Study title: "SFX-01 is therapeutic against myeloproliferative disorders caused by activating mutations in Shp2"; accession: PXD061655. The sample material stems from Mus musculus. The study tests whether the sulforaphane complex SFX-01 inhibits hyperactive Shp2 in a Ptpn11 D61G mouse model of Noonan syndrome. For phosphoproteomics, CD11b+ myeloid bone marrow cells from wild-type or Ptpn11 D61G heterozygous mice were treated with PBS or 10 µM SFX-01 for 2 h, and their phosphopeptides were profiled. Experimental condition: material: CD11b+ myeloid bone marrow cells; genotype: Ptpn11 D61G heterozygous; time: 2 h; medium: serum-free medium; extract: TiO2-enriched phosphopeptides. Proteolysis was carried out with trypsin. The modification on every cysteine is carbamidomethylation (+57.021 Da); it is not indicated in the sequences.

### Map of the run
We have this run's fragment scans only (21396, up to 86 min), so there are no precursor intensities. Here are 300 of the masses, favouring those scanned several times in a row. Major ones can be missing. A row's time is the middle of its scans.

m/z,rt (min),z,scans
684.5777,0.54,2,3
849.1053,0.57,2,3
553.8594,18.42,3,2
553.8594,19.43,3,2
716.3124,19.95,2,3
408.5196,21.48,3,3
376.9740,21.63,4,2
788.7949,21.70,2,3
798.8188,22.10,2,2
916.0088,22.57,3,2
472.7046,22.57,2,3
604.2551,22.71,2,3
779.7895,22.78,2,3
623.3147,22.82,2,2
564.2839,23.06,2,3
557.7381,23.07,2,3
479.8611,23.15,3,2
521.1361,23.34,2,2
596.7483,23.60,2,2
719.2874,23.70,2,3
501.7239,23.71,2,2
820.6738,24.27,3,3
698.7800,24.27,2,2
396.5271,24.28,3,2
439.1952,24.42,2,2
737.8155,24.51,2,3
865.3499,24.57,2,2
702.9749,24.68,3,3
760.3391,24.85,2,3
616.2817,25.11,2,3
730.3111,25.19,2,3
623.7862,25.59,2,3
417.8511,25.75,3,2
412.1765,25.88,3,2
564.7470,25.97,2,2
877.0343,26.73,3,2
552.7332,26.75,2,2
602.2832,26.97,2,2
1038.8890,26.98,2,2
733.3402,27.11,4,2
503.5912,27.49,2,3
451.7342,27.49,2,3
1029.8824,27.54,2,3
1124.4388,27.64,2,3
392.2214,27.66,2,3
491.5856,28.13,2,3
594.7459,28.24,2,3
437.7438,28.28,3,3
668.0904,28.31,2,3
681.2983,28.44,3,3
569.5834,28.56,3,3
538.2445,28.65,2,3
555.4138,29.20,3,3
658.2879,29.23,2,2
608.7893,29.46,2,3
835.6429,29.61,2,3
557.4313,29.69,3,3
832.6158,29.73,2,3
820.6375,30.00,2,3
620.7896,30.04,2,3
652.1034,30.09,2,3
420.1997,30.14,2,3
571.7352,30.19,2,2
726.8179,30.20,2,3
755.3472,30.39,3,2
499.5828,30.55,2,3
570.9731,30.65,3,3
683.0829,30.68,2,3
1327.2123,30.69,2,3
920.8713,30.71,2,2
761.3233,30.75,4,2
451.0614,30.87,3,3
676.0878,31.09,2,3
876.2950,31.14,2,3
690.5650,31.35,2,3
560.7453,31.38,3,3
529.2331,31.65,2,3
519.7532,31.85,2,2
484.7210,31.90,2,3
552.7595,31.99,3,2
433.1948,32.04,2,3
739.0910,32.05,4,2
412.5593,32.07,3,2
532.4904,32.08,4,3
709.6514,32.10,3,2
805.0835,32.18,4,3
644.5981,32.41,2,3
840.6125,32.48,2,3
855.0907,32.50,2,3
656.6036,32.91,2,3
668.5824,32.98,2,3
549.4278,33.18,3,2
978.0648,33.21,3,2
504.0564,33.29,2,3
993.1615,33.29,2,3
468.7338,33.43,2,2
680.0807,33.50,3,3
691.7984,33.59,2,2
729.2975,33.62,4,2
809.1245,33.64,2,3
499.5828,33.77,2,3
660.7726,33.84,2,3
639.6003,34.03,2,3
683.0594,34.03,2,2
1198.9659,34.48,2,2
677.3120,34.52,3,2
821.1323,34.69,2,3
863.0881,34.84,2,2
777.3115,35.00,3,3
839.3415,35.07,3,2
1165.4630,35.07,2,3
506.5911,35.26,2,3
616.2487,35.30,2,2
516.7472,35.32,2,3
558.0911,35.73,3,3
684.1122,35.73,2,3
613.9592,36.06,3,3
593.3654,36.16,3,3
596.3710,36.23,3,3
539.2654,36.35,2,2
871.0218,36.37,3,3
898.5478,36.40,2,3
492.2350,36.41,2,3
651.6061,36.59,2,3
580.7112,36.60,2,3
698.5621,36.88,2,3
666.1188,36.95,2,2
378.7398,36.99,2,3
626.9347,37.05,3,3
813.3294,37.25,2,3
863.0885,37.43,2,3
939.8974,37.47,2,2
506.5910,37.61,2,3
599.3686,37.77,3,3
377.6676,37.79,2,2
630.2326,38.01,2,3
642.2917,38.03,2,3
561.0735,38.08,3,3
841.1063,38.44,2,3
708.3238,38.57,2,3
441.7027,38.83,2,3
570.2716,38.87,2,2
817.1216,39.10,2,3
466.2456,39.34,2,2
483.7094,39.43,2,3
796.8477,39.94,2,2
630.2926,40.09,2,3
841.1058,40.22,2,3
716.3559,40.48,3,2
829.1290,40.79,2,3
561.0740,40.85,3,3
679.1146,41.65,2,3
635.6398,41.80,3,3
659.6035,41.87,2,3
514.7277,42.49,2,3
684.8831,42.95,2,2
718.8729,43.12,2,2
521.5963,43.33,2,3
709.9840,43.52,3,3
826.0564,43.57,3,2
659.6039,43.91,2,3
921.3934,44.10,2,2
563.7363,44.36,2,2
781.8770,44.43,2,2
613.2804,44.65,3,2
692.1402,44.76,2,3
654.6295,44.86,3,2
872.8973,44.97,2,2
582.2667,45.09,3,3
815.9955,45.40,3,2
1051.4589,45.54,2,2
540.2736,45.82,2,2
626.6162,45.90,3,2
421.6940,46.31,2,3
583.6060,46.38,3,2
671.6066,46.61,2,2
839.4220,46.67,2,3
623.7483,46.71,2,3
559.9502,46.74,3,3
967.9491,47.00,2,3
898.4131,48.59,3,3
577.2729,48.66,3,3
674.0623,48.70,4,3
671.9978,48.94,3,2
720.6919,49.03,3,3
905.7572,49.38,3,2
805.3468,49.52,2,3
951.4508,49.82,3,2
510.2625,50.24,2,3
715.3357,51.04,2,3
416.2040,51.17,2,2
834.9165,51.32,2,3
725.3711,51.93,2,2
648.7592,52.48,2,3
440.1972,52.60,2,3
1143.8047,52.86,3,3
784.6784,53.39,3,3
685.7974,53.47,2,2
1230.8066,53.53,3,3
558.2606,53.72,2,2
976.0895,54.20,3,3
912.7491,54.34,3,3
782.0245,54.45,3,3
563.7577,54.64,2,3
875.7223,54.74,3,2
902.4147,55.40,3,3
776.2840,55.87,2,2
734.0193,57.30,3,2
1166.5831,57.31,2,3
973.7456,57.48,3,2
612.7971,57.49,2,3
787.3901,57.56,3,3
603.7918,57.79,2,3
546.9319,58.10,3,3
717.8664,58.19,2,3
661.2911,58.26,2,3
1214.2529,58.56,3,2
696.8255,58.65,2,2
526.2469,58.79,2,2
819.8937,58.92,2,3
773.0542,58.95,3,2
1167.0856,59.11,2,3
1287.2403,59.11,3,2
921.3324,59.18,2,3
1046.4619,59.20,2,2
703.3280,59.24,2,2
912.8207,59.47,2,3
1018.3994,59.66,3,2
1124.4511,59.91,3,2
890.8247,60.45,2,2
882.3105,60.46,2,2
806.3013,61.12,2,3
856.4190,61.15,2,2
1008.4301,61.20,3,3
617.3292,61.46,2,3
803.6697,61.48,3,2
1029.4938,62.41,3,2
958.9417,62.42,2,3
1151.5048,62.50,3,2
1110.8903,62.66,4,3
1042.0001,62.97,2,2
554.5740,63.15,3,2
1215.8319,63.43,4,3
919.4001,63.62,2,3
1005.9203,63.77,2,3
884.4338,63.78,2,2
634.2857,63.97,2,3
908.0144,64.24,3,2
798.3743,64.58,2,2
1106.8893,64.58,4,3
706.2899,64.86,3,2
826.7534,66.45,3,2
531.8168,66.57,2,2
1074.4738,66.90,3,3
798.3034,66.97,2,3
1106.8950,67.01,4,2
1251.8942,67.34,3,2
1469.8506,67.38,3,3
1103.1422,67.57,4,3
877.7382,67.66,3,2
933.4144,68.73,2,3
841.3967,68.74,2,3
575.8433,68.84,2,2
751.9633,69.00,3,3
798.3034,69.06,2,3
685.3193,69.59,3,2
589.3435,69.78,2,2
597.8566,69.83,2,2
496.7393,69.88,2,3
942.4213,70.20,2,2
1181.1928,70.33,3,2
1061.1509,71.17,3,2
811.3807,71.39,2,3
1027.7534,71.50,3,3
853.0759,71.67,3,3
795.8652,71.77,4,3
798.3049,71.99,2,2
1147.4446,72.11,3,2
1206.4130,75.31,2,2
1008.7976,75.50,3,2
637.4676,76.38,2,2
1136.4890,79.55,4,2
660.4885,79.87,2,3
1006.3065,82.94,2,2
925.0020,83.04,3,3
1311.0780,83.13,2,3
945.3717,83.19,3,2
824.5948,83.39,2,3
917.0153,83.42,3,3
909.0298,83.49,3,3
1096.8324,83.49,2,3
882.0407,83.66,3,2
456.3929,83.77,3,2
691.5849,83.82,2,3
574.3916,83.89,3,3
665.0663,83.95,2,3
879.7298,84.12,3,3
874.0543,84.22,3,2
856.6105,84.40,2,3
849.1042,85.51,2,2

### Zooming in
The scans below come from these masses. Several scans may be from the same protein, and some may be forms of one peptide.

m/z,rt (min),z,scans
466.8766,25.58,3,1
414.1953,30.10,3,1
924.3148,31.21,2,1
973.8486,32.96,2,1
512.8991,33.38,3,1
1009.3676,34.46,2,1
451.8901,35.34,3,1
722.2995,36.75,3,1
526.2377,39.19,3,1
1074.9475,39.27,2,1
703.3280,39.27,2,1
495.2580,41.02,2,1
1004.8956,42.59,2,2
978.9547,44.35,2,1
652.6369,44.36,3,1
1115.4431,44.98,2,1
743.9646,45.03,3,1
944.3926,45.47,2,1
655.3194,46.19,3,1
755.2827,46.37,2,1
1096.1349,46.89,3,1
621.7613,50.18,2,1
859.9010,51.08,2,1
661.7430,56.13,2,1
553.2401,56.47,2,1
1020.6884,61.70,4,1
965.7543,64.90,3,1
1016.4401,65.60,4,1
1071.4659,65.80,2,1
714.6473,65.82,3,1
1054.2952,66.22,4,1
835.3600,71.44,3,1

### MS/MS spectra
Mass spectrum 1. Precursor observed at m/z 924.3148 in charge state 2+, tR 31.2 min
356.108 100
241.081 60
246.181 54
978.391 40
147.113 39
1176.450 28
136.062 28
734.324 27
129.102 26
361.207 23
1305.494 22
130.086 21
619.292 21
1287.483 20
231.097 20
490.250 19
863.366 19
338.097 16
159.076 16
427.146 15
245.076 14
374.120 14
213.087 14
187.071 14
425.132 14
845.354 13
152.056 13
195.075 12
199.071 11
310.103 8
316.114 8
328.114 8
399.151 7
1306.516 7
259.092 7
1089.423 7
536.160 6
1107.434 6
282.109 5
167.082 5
Peak identities: 147.11 (y1+ +K), 246.18 (y2+ +V), 361.21 (y3+ +D), 490.25 (y4+ +E), 619.29 (y5+ +E), 734.32 (y6+ +D), 863.37 (y7+ +E), 978.39 (y8+ +D), 1107.43 (y9+ +E), 259.09 (b2+ +EE), 374.12 (b3+ +D), 129.10 (y1-H2O+), 130.09 (y1-NH3+), 845.35 (y7-H2O+), 1089.42 (y9-H2O+), 1176.45 (y10-H3PO4+), 1305.49 (y11-H3PO4+), 241.08 (b2-H2O+), 356.11 (b3-H2O+), 427.15 (b4-H2O+), 231.10 (a2+), 159.08 (internal-DA-CO), 187.07 (internal-DA), 245.08 (internal-ED), 316.11 (internal-EDA)
Proposed sequence: EEDAES(ph)EDEDEEDVK
P(correct): 99%

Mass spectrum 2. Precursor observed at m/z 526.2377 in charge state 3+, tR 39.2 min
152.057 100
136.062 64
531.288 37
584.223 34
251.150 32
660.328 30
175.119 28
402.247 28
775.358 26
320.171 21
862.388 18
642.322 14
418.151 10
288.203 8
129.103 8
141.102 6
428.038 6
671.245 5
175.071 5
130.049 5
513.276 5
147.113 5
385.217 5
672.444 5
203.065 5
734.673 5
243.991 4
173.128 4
Peak identities: 175.12 (y1+ +R), 288.20 (y2+ +L), 402.25 (y3+ +N), 531.29 (y4+ +E), 660.33 (y5+ +E), 775.36 (y6+ +D), 862.39 (y7+ +S), 251.15 (b2+ +LH), 418.15 (b3+ +S(ph)), 385.22 (y3-NH3+), 513.28 (y4-H2O+), 642.32 (y5-H2O+), 320.17 (b3-H3PO4+), 584.22 (b5-H2O+), 175.07 (internal-SD-CO), 203.07 (internal-SD)
Proposed sequence: LHS(ph)PSLSDEENLR
P(correct): 99%

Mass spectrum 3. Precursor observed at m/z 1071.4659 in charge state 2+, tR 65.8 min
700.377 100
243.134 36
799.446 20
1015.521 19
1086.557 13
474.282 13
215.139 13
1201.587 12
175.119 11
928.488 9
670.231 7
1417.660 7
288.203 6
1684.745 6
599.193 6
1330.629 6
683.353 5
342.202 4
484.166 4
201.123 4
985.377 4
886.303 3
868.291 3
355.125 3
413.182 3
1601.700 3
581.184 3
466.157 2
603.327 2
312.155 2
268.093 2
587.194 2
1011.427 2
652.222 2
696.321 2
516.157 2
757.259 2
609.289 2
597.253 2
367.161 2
Peak identities: 175.12 (y1+ +R), 288.20 (y2+ +L), 474.28 (y3+ +W), 603.33 (y4+ +E), 700.38 (y5+ +P), 799.45 (y6+ +V), 928.49 (y7+ +E), 1015.52 (y8+ +S), 1086.56 (y9+ +A), 1201.59 (y10+ +D), 1330.63 (y11+ +E), 1417.66 (y12+ +S), 243.13 (b2+ +LE), 342.20 (b3+ +V), 683.35 (y5-NH3+), 1601.70 (y14-H3PO4+), 215.14 (a2+), 201.12 (internal-VT), 413.18 (internal-PEW)
Proposed sequence: LEVTS(ph)DSEDASEVPEWLR
P(correct): 80%
Close rivals: LEVT(ph)SDSEDASEVPEWLR (15%)

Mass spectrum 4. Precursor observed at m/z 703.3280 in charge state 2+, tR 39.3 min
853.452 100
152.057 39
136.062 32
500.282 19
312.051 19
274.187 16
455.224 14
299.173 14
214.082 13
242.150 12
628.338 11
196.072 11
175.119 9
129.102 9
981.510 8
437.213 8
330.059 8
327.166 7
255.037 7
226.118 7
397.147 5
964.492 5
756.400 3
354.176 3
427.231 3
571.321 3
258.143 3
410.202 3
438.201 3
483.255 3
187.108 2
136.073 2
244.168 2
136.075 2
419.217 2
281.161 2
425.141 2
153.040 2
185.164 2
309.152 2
Peak identities: 175.12 (y1+ +R), 274.19 (y2+ +V), 500.28 (y4+ +PE), 571.32 (y5+ +A), 628.34 (y6+ +G), 756.40 (y7+ +Q), 853.45 (y8+ +P), 427.23 (y8++), 981.51 (y9+ +Q), 255.04 (b2+ +SS(ph)), 425.14 (b4+ +GL), 483.26 (y4-NH3+), 964.49 (y9-NH3+), 214.08 (b3-H3PO4+), 327.17 (b4-H3PO4+), 455.22 (b5-H3PO4+), 397.15 (a4+), 226.12 (internal-QP), 242.15 (internal-LQ), 299.17 (internal-GLQ), 354.18 (internal-QPQ)
Proposed sequence: SS(ph)GLQPQGAPEVR
P(correct): 55%
Close rivals: S(ph)SGLQPQGAPEVR (45%)

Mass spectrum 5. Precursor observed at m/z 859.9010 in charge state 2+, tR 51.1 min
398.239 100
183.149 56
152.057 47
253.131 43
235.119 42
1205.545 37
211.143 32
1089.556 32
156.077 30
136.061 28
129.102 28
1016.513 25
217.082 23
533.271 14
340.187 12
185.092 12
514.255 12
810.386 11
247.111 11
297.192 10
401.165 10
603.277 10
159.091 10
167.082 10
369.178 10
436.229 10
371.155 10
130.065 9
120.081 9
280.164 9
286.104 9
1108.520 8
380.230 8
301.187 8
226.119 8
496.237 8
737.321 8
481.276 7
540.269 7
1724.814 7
Peak identities: 301.19 (y3+ +PGK), 398.24 (y4+ +P), 737.32 (y7+ +AST(ph)), 1205.55 (y11+), 603.28 (y11++), 217.08 (b2+ +TD), 401.17 (b4+ +SP), 514.26 (b5+ +L), 129.10 (y1-H2O+), 380.23 (y4-H2O+), 481.28 (y5-H3PO4+), 286.10 (b3-H2O+), 496.24 (b5-H2O+), 340.19 (internal-PLE), 540.27 (internal-PLEEA)
Proposed sequence: TDSPLPLEEAST(ph)PPGK
P(correct): 80%
Close rivals: TDSPLPLEEAS(ph)TPPGK (10%)

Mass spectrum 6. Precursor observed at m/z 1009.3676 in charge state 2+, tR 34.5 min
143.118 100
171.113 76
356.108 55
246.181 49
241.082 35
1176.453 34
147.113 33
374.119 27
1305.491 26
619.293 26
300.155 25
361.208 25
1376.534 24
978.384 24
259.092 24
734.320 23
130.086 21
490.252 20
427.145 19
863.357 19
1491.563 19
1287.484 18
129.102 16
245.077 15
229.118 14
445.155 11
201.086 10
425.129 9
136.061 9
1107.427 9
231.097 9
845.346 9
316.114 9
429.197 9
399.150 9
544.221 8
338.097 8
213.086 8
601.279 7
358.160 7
Relative to scan 1, this peptide measures about 170.11 Da heavier. Recurring here: scan 1's y2+, y3+, y4+, y5+, y6+, y7+, y8+ and y9+. Moved by the same mass: that scan's b2+ to 429.20 (b4+ here), b3+ to 544.22 (b5+ here).
Peak identities: 147.11 (y1+ +K), 246.18 (y2+ +V), 361.21 (y3+ +D), 490.25 (y4+ +E), 619.29 (y5+ +E), 734.32 (y6+ +D), 863.36 (y7+ +E), 978.38 (y8+ +D), 1107.43 (y9+ +E), 171.11 (b2+ +AV), 300.16 (b3+ +E), 429.20 (b4+ +E), 544.22 (b5+ +D), 129.10 (y1-H2O+), 130.09 (y1-NH3+), 601.28 (y5-H2O+), 845.35 (y7-H2O+), 1176.45 (y10-H3PO4+), 1305.49 (y11-H3PO4+), 1376.53 (y12-H3PO4+), 1491.56 (y13-H3PO4+), 143.12 (a2+), 201.09 (internal-AE), 229.12 (internal-VE), 231.10 (internal-EE-CO), 241.08 (internal-EE-H2O), 245.08 (internal-ED), 259.09 (internal-EE), 316.11 (internal-EDA), 356.11 (internal-EED-H2O), 358.16 (internal-VEE), 374.12 (internal-EED), 445.16 (internal-EEDA)
Proposed sequence: AVEEDAES(ph)EDEDEEDVK
P(correct): 99%

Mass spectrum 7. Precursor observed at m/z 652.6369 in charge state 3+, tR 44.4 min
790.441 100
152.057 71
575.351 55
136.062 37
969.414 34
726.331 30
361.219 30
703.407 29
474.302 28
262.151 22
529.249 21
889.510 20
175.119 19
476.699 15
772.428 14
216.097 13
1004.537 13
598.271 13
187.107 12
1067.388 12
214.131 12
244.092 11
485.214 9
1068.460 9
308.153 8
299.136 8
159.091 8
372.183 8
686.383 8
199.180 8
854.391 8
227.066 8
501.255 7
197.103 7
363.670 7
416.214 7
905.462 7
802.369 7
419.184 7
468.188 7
Peak identities: 175.12 (y1+ +R), 262.15 (y2+ +S), 361.22 (y3+ +V), 474.30 (y4+ +L), 575.35 (y5+ +T), 703.41 (y6+ +Q), 790.44 (y7+ +S), 889.51 (y8+ +V), 1004.54 (y9+ +D), 214.13 (b2+ +GR), 529.25 (b4+ +WE), 1067.39 (b8+), 686.38 (y6-NH3+), 772.43 (y7-H2O+), 197.10 (b2-NH3+), 598.27 (b5-H3PO4+), 726.33 (b6-H3PO4+), 363.67 (b6-H3PO4++), 854.39 (b7-H3PO4+), 969.41 (b8-H3PO4+), 485.21 (b8-H3PO4++), 501.26 (a4+), 187.11 (internal-VS), 216.10 (internal-SQ), 244.09 (internal-QD), 416.21 (internal-VSQT), 159.09 (imm(W))
Proposed sequence: GRWES(ph)QQDVSQTLVSR
P(correct): 99%

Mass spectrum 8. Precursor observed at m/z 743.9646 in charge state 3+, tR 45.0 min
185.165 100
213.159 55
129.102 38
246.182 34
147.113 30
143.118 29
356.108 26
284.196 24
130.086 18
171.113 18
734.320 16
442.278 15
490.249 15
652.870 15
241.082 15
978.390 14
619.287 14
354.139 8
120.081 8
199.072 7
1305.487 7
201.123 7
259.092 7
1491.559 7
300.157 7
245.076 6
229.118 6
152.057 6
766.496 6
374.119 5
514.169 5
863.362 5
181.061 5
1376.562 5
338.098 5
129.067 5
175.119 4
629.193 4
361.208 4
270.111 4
Relative to scan 6, the neutral mass is about 212.15 Da heavier. The peaks in common include that scan's y1+, y2+, y3+, y4+, y5+, y6+, y7+ and y8+.
Peak identities: 147.11 (y1+ +K), 246.18 (y2+ +V), 361.21 (y3+ +D), 490.25 (y4+ +E), 619.29 (y5+ +E), 734.32 (y6+ +D), 863.36 (y7+ +E), 978.39 (y8+ +D), 213.16 (b2+ +LV), 284.20 (b3+ +A), 129.10 (y1-H2O+), 130.09 (y1-NH3+), 1305.49 (y11-H3PO4+), 1491.56 (y13-H3PO4+), 185.17 (a2+), 143.12 (internal-VA-CO), 171.11 (internal-VA), 201.12 (internal-VE-CO), 229.12 (internal-VE), 241.08 (internal-EE-H2O), 245.08 (internal-ED), 259.09 (internal-EE), 300.16 (internal-AVE), 356.11 (internal-EED-H2O), 374.12 (internal-EED)
Proposed sequence: LVAVEEDAES(ph)EDEDEEDVK
P(correct): 99%

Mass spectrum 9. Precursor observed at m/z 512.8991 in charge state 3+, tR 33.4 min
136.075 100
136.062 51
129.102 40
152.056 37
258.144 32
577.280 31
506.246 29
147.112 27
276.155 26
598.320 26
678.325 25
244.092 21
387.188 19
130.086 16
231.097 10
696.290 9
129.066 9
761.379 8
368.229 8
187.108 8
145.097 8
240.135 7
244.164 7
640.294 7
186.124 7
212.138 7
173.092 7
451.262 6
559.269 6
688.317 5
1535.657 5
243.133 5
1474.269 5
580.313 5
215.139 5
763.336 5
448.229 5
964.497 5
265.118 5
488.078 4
Peak identities: 147.11 (y1+ +K), 276.16 (y2+ +E), 506.25 (y4+ +TE), 577.28 (y5+ +A), 678.33 (y6+ +T), 186.12 (b2+ +KG), 696.29 (b6+), 129.10 (y1-H2O+), 130.09 (y1-NH3+), 258.14 (y2-H2O+), 387.19 (y3-H2O+), 559.27 (y5-H2O+), 368.23 (b4-H3PO4+), 598.32 (b6-H3PO4+), 761.38 (b7-H3PO4+), 145.10 (internal-TA-CO), 173.09 (internal-TA), 215.14 (internal-IT), 231.10 (internal-TE), 265.12 (internal-YT), 136.08 (imm(Y))
Proposed sequence: KGS(ph)ITEYTATEEK
P(correct): 80%
Close rivals: KGSIT(ph)EYTATEEK (15%)

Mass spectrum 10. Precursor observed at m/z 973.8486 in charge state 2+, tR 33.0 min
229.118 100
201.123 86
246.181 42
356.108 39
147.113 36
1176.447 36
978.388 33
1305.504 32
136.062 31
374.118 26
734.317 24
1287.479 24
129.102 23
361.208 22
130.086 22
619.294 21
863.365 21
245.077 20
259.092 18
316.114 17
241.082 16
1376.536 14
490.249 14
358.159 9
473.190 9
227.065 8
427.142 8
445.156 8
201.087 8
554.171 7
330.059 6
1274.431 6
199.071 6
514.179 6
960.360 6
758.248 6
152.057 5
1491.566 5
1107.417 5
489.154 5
Relative to scan 6, the neutral mass is about 71.04 Da lighter. Recurring here: scan 6's y1+, y2+, y3+, y4+, y5+, y6+, y7+ and y8+. Moved by the same mass: scan 6's b3+ to 229.12 (b2+ here), b4+ to 358.16 (b3+ here), b5+ to 473.19 (b4+ here).
Peak identities: 147.11 (y1+ +K), 246.18 (y2+ +V), 361.21 (y3+ +D), 490.25 (y4+ +E), 619.29 (y5+ +E), 734.32 (y6+ +D), 863.37 (y7+ +E), 978.39 (y8+ +D), 1274.43 (y10+ +S(ph)E), 229.12 (b2+ +VE), 358.16 (b3+ +E), 473.19 (b4+ +D), 129.10 (y1-H2O+), 130.09 (y1-NH3+), 1176.45 (y10-H3PO4+), 1305.50 (y11-H3PO4+), 1376.54 (y12-H3PO4+), 1491.57 (y13-H3PO4+), 201.12 (a2+), 201.09 (internal-AE), 227.07 (internal-ED-H2O), 241.08 (internal-EE-H2O), 245.08 (internal-ED), 259.09 (internal-EE), 316.11 (internal-EDA), 356.11 (internal-EED-H2O), 374.12 (internal-EED), 445.16 (internal-EEDA)
Proposed sequence: VEEDAES(ph)EDEDEEDVK
P(correct): 99%

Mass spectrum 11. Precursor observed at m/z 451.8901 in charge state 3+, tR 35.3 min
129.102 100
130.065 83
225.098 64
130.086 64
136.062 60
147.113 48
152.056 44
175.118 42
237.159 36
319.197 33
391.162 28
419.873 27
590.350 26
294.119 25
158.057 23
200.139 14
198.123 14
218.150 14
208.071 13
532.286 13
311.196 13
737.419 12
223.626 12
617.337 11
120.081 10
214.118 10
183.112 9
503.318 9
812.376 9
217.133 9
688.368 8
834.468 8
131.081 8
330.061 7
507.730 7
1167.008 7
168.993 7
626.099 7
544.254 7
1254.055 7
Peak identities: 147.11 (y1+ +K), 218.15 (y2+ +A), 319.20 (y3+ +T), 503.32 (y5+ +AL), 590.35 (y6+ +S), 737.42 (y7+ +F), 834.47 (y8+ +P), 225.10 (b2+ +SH), 129.10 (y1-H2O+), 130.09 (y1-NH3+), 200.14 (y2-H2O+), 294.12 (b3-H3PO4+), 120.08 (imm(F))
Proposed sequence: SHS(ph)KPFSALTAK
P(correct): 98%

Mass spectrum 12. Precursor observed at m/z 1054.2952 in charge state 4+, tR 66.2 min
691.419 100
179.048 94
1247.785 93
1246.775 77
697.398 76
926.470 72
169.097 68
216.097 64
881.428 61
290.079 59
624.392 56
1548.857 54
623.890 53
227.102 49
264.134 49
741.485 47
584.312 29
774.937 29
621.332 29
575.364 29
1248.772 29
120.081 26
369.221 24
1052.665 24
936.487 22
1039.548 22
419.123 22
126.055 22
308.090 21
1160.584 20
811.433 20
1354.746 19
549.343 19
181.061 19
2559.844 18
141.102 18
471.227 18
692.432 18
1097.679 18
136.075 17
Peak identities: -
Proposed sequence: no peptide assigned

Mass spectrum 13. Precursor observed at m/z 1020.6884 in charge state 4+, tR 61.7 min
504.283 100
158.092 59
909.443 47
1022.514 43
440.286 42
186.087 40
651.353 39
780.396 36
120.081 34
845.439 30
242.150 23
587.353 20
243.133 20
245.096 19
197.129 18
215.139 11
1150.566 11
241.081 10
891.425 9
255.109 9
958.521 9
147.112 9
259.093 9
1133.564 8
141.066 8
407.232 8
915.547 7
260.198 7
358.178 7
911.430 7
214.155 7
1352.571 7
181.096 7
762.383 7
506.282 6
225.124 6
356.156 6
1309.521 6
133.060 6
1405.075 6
Peak identities: 147.11 (y1+ +K), 260.20 (y2+ +L), 407.23 (y3+ +M(ox)), 504.28 (y4+ +P), 651.35 (y5+ +F), 780.40 (y6+ +E), 909.44 (y7+ +E), 1022.51 (y8+ +L), 1150.57 (y9+ +Q), 186.09 (b2+ +NA), 440.29 (y4-CH4SO+), 587.35 (y5-CH4SO+), 762.38 (y6-H2O+), 845.44 (y7-CH4SO+), 891.43 (y7-H2O+), 958.52 (y8-CH4SO+), 1133.56 (y9-NH3+), 255.11 (b3-H3PO4+), 356.16 (b4-H3PO4+), 158.09 (a2+), 214.16 (internal-LQ-CO), 215.14 (internal-EL-CO), 225.12 (internal-EL-H2O), 241.08 (internal-EE-H2O), 242.15 (internal-LQ), 243.13 (internal-EL), 245.10 (internal-PM(ox)), 259.09 (internal-EE), 358.18 (internal-PM(ox)L), 120.08 (imm(F))
Proposed sequence: NAS(ph)TSFQELEDKKELS(ph)EESEDEELQLEEFPM(ox)LK with an M+2 precursor
P(correct): 15%
Close rivals: NASTS(ph)FQELEDKKELS(ph)EESEDEELQLEEFPM(ox)LK with an M+2 precursor (15%); NASTSFQELEDKKELS(ph)EES(ph)EDEELQLEEFPM(ox)LK with an M+2 precursor (15%); NAS(ph)TS(ph)FQELEDKKELSEESEDEELQLEEFPM(ox)LK with an M+2 precursor (10%); none of these (45%)

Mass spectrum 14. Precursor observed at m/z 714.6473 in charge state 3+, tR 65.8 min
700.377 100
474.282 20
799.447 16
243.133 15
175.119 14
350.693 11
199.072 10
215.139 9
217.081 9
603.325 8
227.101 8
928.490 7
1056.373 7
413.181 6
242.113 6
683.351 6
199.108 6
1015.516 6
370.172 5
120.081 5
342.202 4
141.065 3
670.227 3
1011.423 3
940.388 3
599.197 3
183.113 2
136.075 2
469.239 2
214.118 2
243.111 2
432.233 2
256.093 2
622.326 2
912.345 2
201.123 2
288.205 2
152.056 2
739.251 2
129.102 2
Peak identities: 175.12 (y1+ +R), 288.21 (y2+ +L), 474.28 (y3+ +W), 603.33 (y4+ +E), 700.38 (y5+ +P), 350.69 (y5++), 799.45 (y6+ +V), 928.49 (y7+ +E), 1015.52 (y8+ +S), 243.13 (b2+ +LE), 342.20 (b3+ +V), 1056.37 (b9+), 683.35 (y5-NH3+), 215.14 (a2+), 183.11 (internal-VT-H2O), 199.07 (internal-SE-H2O), 199.11 (internal-PE-CO), 201.12 (internal-VT), 217.08 (internal-SE), 227.10 (internal-PE), 413.18 (internal-PEW)
Proposed sequence: LEVTSDS(ph)EDASEVPEWLR
P(correct): 50%
Close rivals: LEVTS(ph)DSEDASEVPEWLR (35%); LEVT(ph)SDSEDASEVPEWLR (10%)

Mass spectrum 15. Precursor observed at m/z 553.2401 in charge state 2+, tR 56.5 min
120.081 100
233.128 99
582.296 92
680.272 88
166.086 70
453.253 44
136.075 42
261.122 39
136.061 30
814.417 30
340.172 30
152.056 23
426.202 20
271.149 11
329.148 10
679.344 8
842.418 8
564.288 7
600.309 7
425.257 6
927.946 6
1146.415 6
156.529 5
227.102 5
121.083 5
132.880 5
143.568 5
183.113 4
Peak identities: 166.09 (y1+ +F), 329.15 (y2+ +Y), 426.20 (y3+ +P), 271.15 (b2+ +RN), 680.27 (b5+ +S(ph)LE), 340.17 (b3-H3PO4+), 453.25 (b4-H3PO4+), 582.30 (b5-H3PO4+), 679.34 (b6-H3PO4+), 842.42 (b7-H3PO4+), 227.10 (internal-EP), 233.13 (internal-PY-CO), 261.12 (internal-PY), 120.08 (imm(F)), 136.08 (imm(Y)), 121.08 (imm(F) iso1)
Proposed sequence: RNS(ph)LEPYF
P(correct): 99%

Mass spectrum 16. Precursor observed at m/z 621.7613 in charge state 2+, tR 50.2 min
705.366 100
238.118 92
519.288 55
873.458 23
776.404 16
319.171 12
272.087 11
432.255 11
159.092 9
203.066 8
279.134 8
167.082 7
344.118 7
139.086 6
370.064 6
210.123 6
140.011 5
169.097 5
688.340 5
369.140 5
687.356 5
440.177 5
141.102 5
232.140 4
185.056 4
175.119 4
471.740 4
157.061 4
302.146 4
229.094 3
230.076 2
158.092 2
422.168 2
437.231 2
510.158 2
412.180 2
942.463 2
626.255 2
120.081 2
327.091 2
Peak identities: 175.12 (y1+ +R), 232.14 (y2+ +G), 319.17 (y3+ +S), 432.26 (y4+ +L), 519.29 (y5+ +S), 705.37 (y6+ +W), 776.40 (y7+ +A), 873.46 (y8+ +P), 437.23 (y8++), 203.07 (b2+ +SD), 370.06 (b3+ +S(ph)), 158.09 (y1-NH3+), 302.15 (y3-NH3+), 687.36 (y6-H2O+), 688.34 (y6-NH3+), 471.74 (y9-H3PO4++), 185.06 (b2-H2O+), 272.09 (b3-H3PO4+), 369.14 (b4-H3PO4+), 440.18 (b5-H3PO4+), 626.26 (b6-H3PO4+), 141.10 (internal-PA-CO), 169.10 (internal-PA), 159.09 (imm(W))
Proposed sequence: SDS(ph)PAWSLSGR
P(correct): 99%

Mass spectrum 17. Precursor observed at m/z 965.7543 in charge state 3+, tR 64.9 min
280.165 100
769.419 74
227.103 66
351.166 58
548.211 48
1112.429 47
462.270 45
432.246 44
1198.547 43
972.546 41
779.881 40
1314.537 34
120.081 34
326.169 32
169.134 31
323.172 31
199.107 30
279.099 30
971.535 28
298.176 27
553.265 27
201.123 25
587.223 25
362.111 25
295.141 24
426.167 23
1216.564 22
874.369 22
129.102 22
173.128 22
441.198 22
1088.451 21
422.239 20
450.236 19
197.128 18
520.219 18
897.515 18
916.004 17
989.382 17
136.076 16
Peak identities: 432.25 (y4+), 989.38 (y9+), 1088.45 (y10+ +V), 1314.54 (y12+ +PE), 279.10 (b2+ +YD), 426.17 (b3+ +F), 1112.43 (b8+), 129.10 (y1-H2O+), 1216.56 (y12-H3PO4+), 280.17 (internal-PVT-H2O), 298.18 (internal-PVT), 326.17 (internal-EPV), 441.20 (internal-PEVD), 120.08 (imm(F)), 136.08 (imm(Y))
Proposed sequence: YDFWDQQEPVTVAPEVDTSSS(ph)PTSK with an M+2 precursor
P(correct): 55%
Close rivals: YDFWDQQEPVTVAPEVDTSS(ph)SPTSK with an M+2 precursor (15%); YDFWDQQEPVTVAPEVDTS(ph)SSPTSK with an M+2 precursor (10%); YDFWDQQEPVTVAPEVDT(ph)SSSPTSK with an M+2 precursor (5%)

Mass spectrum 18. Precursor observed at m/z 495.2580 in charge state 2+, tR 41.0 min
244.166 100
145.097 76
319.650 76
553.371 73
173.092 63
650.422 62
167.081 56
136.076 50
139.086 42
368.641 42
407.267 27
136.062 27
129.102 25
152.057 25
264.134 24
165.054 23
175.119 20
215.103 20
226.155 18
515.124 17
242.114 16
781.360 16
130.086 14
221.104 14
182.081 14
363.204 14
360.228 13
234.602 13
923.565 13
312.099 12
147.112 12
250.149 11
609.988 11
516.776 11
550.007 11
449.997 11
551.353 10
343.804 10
Peak identities: 147.11 (y1+ +K), 244.17 (y2+ +P), 553.37 (y5+ +PVL), 650.42 (y6+ +P), 173.09 (b2+ +TA), 129.10 (y1-H2O+), 130.09 (y1-NH3+), 226.16 (y2-H2O+), 360.23 (y7-H3PO4++), 242.11 (b3-H3PO4+), 145.10 (a2+), 312.10 (a3+), 407.27 (internal-PPVL)
Proposed sequence: TAS(ph)PPVLPK
P(correct): 99%

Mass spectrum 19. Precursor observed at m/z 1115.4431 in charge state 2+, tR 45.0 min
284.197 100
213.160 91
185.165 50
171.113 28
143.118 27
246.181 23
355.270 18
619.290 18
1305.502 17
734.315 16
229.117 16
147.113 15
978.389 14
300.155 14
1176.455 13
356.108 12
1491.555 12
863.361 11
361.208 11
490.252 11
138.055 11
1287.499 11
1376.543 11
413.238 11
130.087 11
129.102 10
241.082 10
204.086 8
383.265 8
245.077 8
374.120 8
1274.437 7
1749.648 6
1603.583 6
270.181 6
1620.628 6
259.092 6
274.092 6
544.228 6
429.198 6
Same neutral mass as scan 8, at another charge and at about the same time. Shared peaks include scan 8's y1+, y2+, y3+, y4+, y5+, y6+, y7+ and y8+.
Peak identities: 147.11 (y1+ +K), 246.18 (y2+ +V), 361.21 (y3+ +D), 490.25 (y4+ +E), 619.29 (y5+ +E), 734.32 (y6+ +D), 863.36 (y7+ +E), 978.39 (y8+ +D), 1274.44 (y10+ +S(ph)E), 213.16 (b2+ +LV), 284.20 (b3+ +A), 383.27 (b4+ +V), 129.10 (y1-H2O+), 130.09 (y1-NH3+), 1176.46 (y10-H3PO4+), 1305.50 (y11-H3PO4+), 1376.54 (y12-H3PO4+), 1491.56 (y13-H3PO4+), 1749.65 (y15-H3PO4+), 185.17 (a2+), 355.27 (a4+), 143.12 (internal-VA-CO), 171.11 (internal-VA), 229.12 (internal-VE), 241.08 (internal-EE-H2O), 245.08 (internal-ED), 259.09 (internal-EE), 270.18 (internal-VAV), 300.16 (internal-AVE), 356.11 (internal-EED-H2O), 374.12 (internal-EED), 429.20 (internal-AVEE)
Proposed sequence: LVAVEEDAES(ph)EDEDEEDVK
P(correct): 99%

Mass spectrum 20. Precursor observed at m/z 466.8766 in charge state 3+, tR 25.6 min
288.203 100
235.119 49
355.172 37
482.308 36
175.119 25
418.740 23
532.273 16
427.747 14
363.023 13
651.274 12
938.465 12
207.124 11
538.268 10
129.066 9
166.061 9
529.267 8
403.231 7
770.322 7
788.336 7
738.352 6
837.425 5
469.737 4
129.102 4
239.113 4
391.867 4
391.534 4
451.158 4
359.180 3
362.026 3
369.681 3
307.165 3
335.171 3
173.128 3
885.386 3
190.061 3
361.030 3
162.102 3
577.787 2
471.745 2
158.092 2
Peak identities: 175.12 (y1+ +R), 288.20 (y2+ +I), 403.23 (y3+ +D), 532.27 (y4+ +E), 335.17 (y5++ +H), 129.07 (b2+ +GA), 158.09 (y1-NH3+), 738.35 (y6-H3PO4+), 369.68 (y6-H3PO4++), 837.43 (y7-H3PO4+), 938.47 (y8-H3PO4+), 469.74 (y8-H3PO4++), 538.27 (y9-H3PO4++), 207.12 (internal-PH-CO), 235.12 (internal-PH), 239.11 (internal-HT)
Proposed sequence: GAPHTVS(ph)HEDIR
P(correct): 99%

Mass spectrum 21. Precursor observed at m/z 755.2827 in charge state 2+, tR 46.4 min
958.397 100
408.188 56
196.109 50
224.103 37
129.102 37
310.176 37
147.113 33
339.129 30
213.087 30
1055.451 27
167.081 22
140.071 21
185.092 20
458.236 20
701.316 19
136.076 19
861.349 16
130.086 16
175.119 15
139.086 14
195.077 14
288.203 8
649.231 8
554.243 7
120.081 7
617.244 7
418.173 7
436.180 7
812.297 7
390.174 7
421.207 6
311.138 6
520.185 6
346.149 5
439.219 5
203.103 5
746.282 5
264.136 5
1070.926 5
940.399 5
Peak identities: 147.11 (y1+ +K), 310.18 (y2+ +Y), 439.22 (y3+ +E), 554.24 (y4+ +D), 701.32 (y5+ +F), 861.35 (y6+ +C), 958.40 (y7+ +P), 1055.45 (y8+ +P), 649.23 (b6+), 129.10 (y1-H2O+), 130.09 (y1-NH3+), 421.21 (y3-H2O+), 213.09 (b2-H2O+), 203.10 (a2+), 746.28 (precursor-H2O++), 520.19 (internal-PCFD), 812.30 (internal-PCFDEY), 120.08 (imm(F)), 136.08 (imm(Y))
Proposed sequence: ETGS(ph)PPCFDEYK
P(correct): 95%
Close rivals: ET(ph)GSPPCFDEYK (5%)

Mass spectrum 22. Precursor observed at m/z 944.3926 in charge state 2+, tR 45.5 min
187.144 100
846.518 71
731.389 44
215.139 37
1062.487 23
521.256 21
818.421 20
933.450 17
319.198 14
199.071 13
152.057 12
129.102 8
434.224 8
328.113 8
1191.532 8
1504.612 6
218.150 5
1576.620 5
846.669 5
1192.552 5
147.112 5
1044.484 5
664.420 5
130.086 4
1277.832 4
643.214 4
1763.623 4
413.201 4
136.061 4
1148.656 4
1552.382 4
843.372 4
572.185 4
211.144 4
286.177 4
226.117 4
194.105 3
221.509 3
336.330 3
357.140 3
Peak identities: 147.11 (y1+ +K), 218.15 (y2+ +A), 319.20 (y3+ +T), 434.22 (y4+ +D), 521.26 (y5+ +S), 731.39 (y7+ +PL), 818.42 (y8+ +S), 933.45 (y9+ +D), 1062.49 (y10+ +E), 1191.53 (y11+ +E), 215.14 (b2+ +TI), 286.18 (b3+ +A), 129.10 (y1-H2O+), 130.09 (y1-NH3+), 1044.48 (y10-H2O+), 1504.61 (y14-H3PO4+), 187.14 (a2+), 211.14 (internal-PL), 413.20 (internal-DSPL)
Proposed sequence: TIADS(ph)EEEDSPLSDTAK
P(correct): 99%

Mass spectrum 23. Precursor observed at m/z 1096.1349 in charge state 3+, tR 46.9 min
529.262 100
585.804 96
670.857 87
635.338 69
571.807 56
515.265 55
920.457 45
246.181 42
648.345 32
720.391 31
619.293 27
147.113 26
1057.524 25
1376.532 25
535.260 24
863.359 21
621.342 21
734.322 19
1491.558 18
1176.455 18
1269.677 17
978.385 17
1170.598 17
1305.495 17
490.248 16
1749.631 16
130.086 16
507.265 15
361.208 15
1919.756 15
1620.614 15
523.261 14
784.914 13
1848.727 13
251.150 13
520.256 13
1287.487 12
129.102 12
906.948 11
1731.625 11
Compared with scan 8, this peptide measures about 1056.51 Da heavier. Shared peaks include that scan's y1+, y2+, y3+, y4+, y5+, y6+, y7+ and y8+. Shifted by that mass: that scan's b2+ to 1269.68 (b13+ here).
Peak identities: 147.11 (y1+ +K), 246.18 (y2+ +V), 361.21 (y3+ +D), 490.25 (y4+ +E), 619.29 (y5+ +E), 734.32 (y6+ +D), 863.36 (y7+ +E), 978.39 (y8+ +D), 535.26 (b6+), 648.35 (b7+ +I), 920.46 (b10+ +SGQ), 1057.52 (b11+ +H), 529.26 (b11++), 1170.60 (b12+ +L), 585.80 (b12++), 1269.68 (b13+ +V), 635.34 (b13++), 670.86 (b14++ +A), 720.39 (b15++ +V), 784.91 (b16++ +E), 906.95 (b18++ +ED), 129.10 (y1-H2O+), 130.09 (y1-NH3+), 1176.46 (y10-H3PO4+), 1305.50 (y11-H3PO4+), 1376.53 (y12-H3PO4+), 1491.56 (y13-H3PO4+), 1620.61 (y14-H3PO4+), 1749.63 (y15-H3PO4+), 1848.73 (y16-H3PO4+), 1919.76 (y17-H3PO4+), 520.26 (b11-H2O++), 507.27 (a6+), 251.15 (internal-HI)
Proposed sequence: GSGPVHISGQHLVAVEEDAES(ph)EDEDEEDVK
P(correct): 99%

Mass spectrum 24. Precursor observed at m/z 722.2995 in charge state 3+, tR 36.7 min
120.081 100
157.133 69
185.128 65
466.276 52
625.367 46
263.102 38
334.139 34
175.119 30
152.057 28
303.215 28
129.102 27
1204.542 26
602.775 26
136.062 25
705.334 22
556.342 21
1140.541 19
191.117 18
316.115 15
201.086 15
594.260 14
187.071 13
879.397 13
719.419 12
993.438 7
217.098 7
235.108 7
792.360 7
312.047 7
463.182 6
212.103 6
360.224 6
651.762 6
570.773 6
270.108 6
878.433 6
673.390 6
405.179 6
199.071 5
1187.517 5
Peak identities: 175.12 (y1+ +R), 303.22 (y2+ +K), 651.76 (y11++), 185.13 (b2+ +IA), 705.33 (y6-H3PO4+), 792.36 (y7-H3PO4+), 879.40 (y8-H3PO4+), 993.44 (y9-H3PO4+), 1204.54 (y11-H3PO4+), 602.78 (y11-H3PO4++), 157.13 (a2+), 187.07 (internal-DA), 201.09 (internal-AE), 212.10 (internal-PN), 235.11 (internal-FD-CO), 263.10 (internal-FD), 316.12 (internal-DAE), 334.14 (internal-AFD), 405.18 (internal-M(ox)EK), 463.18 (internal-FDAE), 120.08 (imm(F))
Proposed sequence: IAFDAESEPNNSSGS(ph)M(ox)EKR
P(correct): 80%
Close rivals: IAFDAESEPNNSS(ph)GSM(ox)EKR (5%)

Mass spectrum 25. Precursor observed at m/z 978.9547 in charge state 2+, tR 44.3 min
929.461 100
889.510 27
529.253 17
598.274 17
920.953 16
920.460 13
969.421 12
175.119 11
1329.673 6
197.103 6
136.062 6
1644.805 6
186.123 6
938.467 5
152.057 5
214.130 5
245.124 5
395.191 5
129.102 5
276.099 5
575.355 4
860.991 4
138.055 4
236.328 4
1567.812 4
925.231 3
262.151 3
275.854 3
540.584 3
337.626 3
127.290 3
Peak identities: 175.12 (y1+ +R), 262.15 (y2+ +S), 575.36 (y5+ +TLV), 889.51 (y8+ +VSQ), 214.13 (b2+ +GR), 529.25 (b4+ +WE), 245.12 (y2-NH3+), 1329.67 (y12-H3PO4+), 1644.81 (y14-H3PO4+), 197.10 (b2-NH3+), 598.27 (b5-H3PO4+), 969.42 (b8-H3PO4+), 929.46 (precursor-H3PO4++)
Proposed sequence: GRWES(ph)QQDVSQTLVSR with an M+1 precursor
P(correct): 90%

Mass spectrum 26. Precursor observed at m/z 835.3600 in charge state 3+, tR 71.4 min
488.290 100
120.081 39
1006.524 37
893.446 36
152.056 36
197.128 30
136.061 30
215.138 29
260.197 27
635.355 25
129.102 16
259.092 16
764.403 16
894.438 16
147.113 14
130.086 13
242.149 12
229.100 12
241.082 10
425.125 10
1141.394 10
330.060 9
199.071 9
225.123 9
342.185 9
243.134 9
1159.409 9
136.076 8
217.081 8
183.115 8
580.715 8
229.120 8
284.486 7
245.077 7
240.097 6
Peak identities: 147.11 (y1+ +K), 260.20 (y2+ +L), 488.29 (y4+ +PM), 635.36 (y5+ +F), 764.40 (y6+ +E), 893.45 (y7+ +E), 1006.52 (y8+ +L), 243.13 (b2+ +EL), 129.10 (y1-H2O+), 130.09 (y1-NH3+), 225.12 (b2-H2O+), 215.14 (a2+), 199.07 (internal-SE-H2O), 217.08 (internal-SE), 229.10 (internal-PM), 241.08 (internal-EE-H2O), 242.15 (internal-LQ), 245.08 (internal-ED), 259.09 (internal-EE), 342.19 (internal-PML), 120.08 (imm(F))
Proposed sequence: ELSEES(ph)EDEELQLEEFPMLK
P(correct): 45%
Close rivals: ELS(ph)EESEDEELQLEEFPMLK (40%)

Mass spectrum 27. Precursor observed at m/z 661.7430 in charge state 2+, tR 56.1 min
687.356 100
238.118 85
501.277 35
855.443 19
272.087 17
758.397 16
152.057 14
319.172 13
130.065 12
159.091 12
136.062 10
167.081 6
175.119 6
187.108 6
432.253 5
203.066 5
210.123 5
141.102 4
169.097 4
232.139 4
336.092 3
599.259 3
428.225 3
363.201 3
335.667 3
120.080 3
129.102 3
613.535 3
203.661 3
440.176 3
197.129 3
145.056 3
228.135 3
Against scan 16, this peptide measures about 79.96 Da heavier. Recurring here: that scan's b2+, y1+, y2+, y3+ and y4+. Shifted by that mass: scan 16's y5+ to 599.26.
Peak identities: 175.12 (y1+ +R), 232.14 (y2+ +G), 319.17 (y3+ +S), 432.25 (y4+ +L), 599.26 (y5+ +S(ph)), 203.07 (b2+ +SD), 501.28 (y5-H3PO4+), 687.36 (y6-H3PO4+), 758.40 (y7-H3PO4+), 855.44 (y8-H3PO4+), 428.23 (y8-H3PO4++), 272.09 (b3-H3PO4+), 440.18 (b5-H3PO4+), 141.10 (internal-PA-CO), 169.10 (internal-PA), 336.09 (internal-S(ph)PA), 159.09 (imm(W))
Proposed sequence: SDS(ph)PAWS(ph)LSGR
P(correct): 98%

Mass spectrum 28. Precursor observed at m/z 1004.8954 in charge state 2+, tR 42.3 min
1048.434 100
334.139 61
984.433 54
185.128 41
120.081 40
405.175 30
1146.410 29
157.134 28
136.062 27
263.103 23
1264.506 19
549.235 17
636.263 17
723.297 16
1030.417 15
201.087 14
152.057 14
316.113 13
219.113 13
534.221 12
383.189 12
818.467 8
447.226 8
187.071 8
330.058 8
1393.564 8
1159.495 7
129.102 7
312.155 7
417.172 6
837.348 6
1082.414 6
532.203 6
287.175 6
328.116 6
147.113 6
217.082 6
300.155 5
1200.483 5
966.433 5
Peak identities: 147.11 (y1+ +K), 1146.41 (y10+), 185.13 (b2+ +IA), 447.23 (b4+ +FD), 129.10 (y1-H2O+), 405.18 (y3-H2O+), 549.24 (y5-H3PO4+), 636.26 (y6-H3PO4+), 723.30 (y7-H3PO4+), 837.35 (y8-H3PO4+), 1048.43 (y10-H3PO4+), 1082.41 (y10-CH4SO+), 1264.51 (y12-H3PO4+), 1393.56 (y13-H3PO4+), 157.13 (a2+), 187.07 (internal-DA), 201.09 (internal-AE), 217.08 (internal-ES), 219.11 (internal-AF), 263.10 (internal-FD), 316.11 (internal-DAE), 334.14 (internal-AFD), 120.08 (imm(F))
Proposed sequence: IAFDAESEPNNSSGS(ph)M(ox)EK
P(correct): 85%
Close rivals: IAFDAESEPNNSS(ph)GSM(ox)EK (10%)

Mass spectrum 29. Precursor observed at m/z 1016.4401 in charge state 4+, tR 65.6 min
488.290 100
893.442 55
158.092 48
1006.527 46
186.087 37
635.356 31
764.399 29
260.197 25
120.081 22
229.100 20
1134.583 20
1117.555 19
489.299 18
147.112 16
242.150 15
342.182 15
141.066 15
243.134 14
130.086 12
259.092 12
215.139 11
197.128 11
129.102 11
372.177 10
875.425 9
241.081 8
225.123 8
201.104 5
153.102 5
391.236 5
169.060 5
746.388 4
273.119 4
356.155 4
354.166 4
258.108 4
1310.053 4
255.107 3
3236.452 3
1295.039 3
Peak identities: 147.11 (y1+ +K), 260.20 (y2+ +L), 391.24 (y3+ +M), 488.29 (y4+ +P), 635.36 (y5+ +F), 764.40 (y6+ +E), 893.44 (y7+ +E), 1006.53 (y8+ +L), 1134.58 (y9+ +Q), 186.09 (b2+ +NA), 273.12 (b3+ +S), 129.10 (y1-H2O+), 130.09 (y1-NH3+), 746.39 (y6-H2O+), 1117.56 (y9-NH3+), 169.06 (b2-NH3+), 255.11 (b3-H2O+), 356.16 (b4-H2O+), 158.09 (a2+), 201.10 (internal-PM-CO), 215.14 (internal-EL-CO), 225.12 (internal-EL-H2O), 229.10 (internal-PM), 241.08 (internal-EE-H2O), 242.15 (internal-LQ), 243.13 (internal-EL), 258.11 (internal-QE), 259.09 (internal-EE), 342.18 (internal-PML), 354.17 (internal-ELE-H2O), 372.18 (internal-ELE), 120.08 (imm(F))
Proposed sequence: NASTSFQELEDKKELS(ph)EES(ph)EDEELQLEEFPMLK with an M+1 precursor
P(correct): 25%
Close rivals: NASTS(ph)FQELEDKKELS(ph)EESEDEELQLEEFPMLK with an M+1 precursor (20%); NASTS(ph)FQELEDKKELSEES(ph)EDEELQLEEFPMLK with an M+1 precursor (15%); NAST(ph)SFQELEDKKELS(ph)EESEDEELQLEEFPMLK with an M+1 precursor (10%); none of these (30%)

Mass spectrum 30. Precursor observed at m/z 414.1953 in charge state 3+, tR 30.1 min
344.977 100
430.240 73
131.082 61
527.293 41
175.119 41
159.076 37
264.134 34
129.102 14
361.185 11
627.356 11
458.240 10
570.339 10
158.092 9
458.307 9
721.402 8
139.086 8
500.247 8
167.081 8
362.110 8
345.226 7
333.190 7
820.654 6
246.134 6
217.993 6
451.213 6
Peak identities: 175.12 (y1+ +R), 333.19 (y3+ +GT), 430.24 (y4+ +P), 527.29 (y5+ +P), 721.40 (y7+ +PP), 159.08 (b2+ +SA), 158.09 (y1-NH3+), 131.08 (a2+), 362.11 (internal-PPS(ph))
Proposed sequence: SAPPS(ph)PPPPGTR
P(correct): 98%

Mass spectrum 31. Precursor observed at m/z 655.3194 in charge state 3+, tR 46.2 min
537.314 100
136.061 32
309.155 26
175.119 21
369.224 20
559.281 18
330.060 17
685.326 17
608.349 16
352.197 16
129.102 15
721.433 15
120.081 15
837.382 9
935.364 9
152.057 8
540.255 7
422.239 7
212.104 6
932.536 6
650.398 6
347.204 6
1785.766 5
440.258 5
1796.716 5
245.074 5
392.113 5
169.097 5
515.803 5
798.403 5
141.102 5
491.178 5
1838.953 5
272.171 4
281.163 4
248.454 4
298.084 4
Peak identities: 175.12 (y1+ +R), 272.17 (y2+ +P), 369.22 (y3+ +P), 440.26 (y4+ +A), 537.31 (y5+ +P), 608.35 (y6+ +A), 721.43 (y7+ +L), 932.54 (y9+ +PN), 935.36 (b8+), 352.20 (y3-NH3+), 540.26 (b5-H3PO4+), 837.38 (b8-H3PO4+), 141.10 (internal-AP-CO), 169.10 (internal-AP), 212.10 (internal-PN), 309.16 (internal-PPN), 422.24 (internal-PPNL), 120.08 (imm(F))
Proposed sequence: ATFHT(ph)PEAPPNLAPAPPR
P(correct): 80%
Close rivals: AT(ph)FHTPEAPPNLAPAPPR (15%)

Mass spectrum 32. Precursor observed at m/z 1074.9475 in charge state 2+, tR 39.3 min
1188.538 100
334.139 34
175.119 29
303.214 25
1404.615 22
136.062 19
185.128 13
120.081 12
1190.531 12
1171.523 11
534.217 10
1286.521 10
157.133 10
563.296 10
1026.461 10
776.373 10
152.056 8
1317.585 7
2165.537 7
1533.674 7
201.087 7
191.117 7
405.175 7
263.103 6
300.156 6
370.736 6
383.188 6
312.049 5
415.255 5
Peak identities: 175.12 (y1+ +R), 303.21 (y2+ +K), 563.30 (y4+ +ME), 1286.52 (y11+), 185.13 (b2+ +IA), 776.37 (y7-H3PO4+), 1317.59 (y12-H3PO4+), 1404.62 (y13-H3PO4+), 1533.67 (y14-H3PO4+), 157.13 (a2+), 201.09 (internal-AE), 263.10 (internal-FD), 334.14 (internal-AFD), 405.18 (internal-AFDA), 120.08 (imm(F))
Proposed sequence: IAFDAESEPNNSSGS(ph)MEKR
P(correct): 45%
Close rivals: IAFDAESEPNNSS(ph)GSMEKR (40%); IAFDAESEPNNS(ph)SGSMEKR (10%)

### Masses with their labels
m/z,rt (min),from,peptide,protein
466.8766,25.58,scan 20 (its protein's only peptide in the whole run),GAPHTVS(ph)HEDIR,Ppfia1 (rests on one peptide)
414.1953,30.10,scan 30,SAPPS(ph)PPPPGTR,Gpsm3
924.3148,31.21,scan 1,EEDAES(ph)EDEDEEDVK,Npm1
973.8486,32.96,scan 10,VEEDAES(ph)EDEDEEDVK,Npm1
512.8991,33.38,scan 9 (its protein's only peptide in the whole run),KGS(ph)ITEYTATEEK (site uncertain),Bnip2 (rests on one peptide)
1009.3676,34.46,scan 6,AVEEDAES(ph)EDEDEEDVK,Npm1
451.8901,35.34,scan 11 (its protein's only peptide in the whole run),SHS(ph)KPFSALTAK,Lemd3 (rests on one peptide)
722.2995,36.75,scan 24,IAFDAESEPNNSSGS(ph)M(ox)EKR (site uncertain),Elmo1
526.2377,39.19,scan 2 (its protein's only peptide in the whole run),LHS(ph)PSLSDEENLR,Pts (rests on one peptide)
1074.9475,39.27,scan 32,IAFDAESEPNNSSGS(ph)MEKR (site uncertain),Elmo1
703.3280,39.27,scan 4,SS(ph)GLQPQGAPEVR (site uncertain),Kif13b
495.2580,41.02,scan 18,TAS(ph)PPVLPK,Prdm2
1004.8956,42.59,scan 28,IAFDAESEPNNSSGS(ph)M(ox)EK (site uncertain),Elmo1
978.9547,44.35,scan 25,GRWES(ph)QQDVSQTLVSR with an M+1 precursor,Kif13b
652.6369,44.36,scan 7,GRWES(ph)QQDVSQTLVSR,Kif13b
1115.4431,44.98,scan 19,LVAVEEDAES(ph)EDEDEEDVK,Npm1
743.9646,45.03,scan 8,LVAVEEDAES(ph)EDEDEEDVK,Npm1
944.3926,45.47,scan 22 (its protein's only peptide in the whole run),TIADS(ph)EEEDSPLSDTAK,Haus6 (rests on one peptide)
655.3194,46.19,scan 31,ATFHT(ph)PEAPPNLAPAPPR (site uncertain),Gpsm3
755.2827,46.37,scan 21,ETGS(ph)PPCFDEYK (site uncertain),Prdm2
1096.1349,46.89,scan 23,GSGPVHISGQHLVAVEEDAES(ph)EDEDEEDVK,Npm1
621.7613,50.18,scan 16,SDS(ph)PAWSLSGR,Prdm2
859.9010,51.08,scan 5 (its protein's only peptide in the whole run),TDSPLPLEEAST(ph)PPGK (site uncertain),Tmem115 (rests on one peptide)
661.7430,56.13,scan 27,SDS(ph)PAWS(ph)LSGR,Prdm2
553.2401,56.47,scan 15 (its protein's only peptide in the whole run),RNS(ph)LEPYF,Ifi203 (rests on one peptide)
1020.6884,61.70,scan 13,NAS(ph)TSFQELEDKKELS(ph)EESEDEELQLEEFPM(ox)LK with an M+2 precursor (only a guess),"Dnajc2, if the peptide is right"
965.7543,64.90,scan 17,YDFWDQQEPVTVAPEVDTSSS(ph)PTSK with an M+2 precursor (site uncertain),Kif13b
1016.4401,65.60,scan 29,NASTSFQELEDKKELS(ph)EES(ph)EDEELQLEEFPMLK with an M+1 precursor (only a guess),"Dnajc2, if the peptide is right"
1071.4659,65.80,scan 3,LEVTS(ph)DSEDASEVPEWLR (site uncertain),Kif13b
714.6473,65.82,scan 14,LEVTSDS(ph)EDASEVPEWLR (site uncertain),Kif13b
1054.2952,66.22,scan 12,unlabelled,-
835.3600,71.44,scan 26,ELSEES(ph)EDEELQLEEFPMLK (site uncertain),Dnajc2

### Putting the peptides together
- Scans 1, 6, 8, 10, 19 and 23: 5 peptides of Nucleophosmin (Npm1, Q61937). These scans cover residues 105-134 of its 292 residues.
- Scans 3, 4, 7, 14, 17 and 25: 4 peptides of Kinesin family member 13B (Kif13b, A0A286YCV9). These scans cover residues 892-916, 1405-1420, 1705-1722 and 1798-1810 of its 1847 residues.
- Scans 16, 18, 21 and 27: 3 peptides of PR domain zinc finger protein 2 (Prdm2, A2A7B5). These scans cover residues 636-644, 775-785 and 789-800 of its 1709 residues.
- Scans 24, 28 and 32: 2 peptides of Engulfment and cell motility protein 1 (Elmo1, Q8BPU7). These scans cover residues 330-348 of its 727 residues.
- Scans 30 and 31: 2 peptides of G-protein-signaling modulator 3 (Gpsm3, Q3U1Z5). These scans cover residues 34-45 and 81-98 of its 159 residues.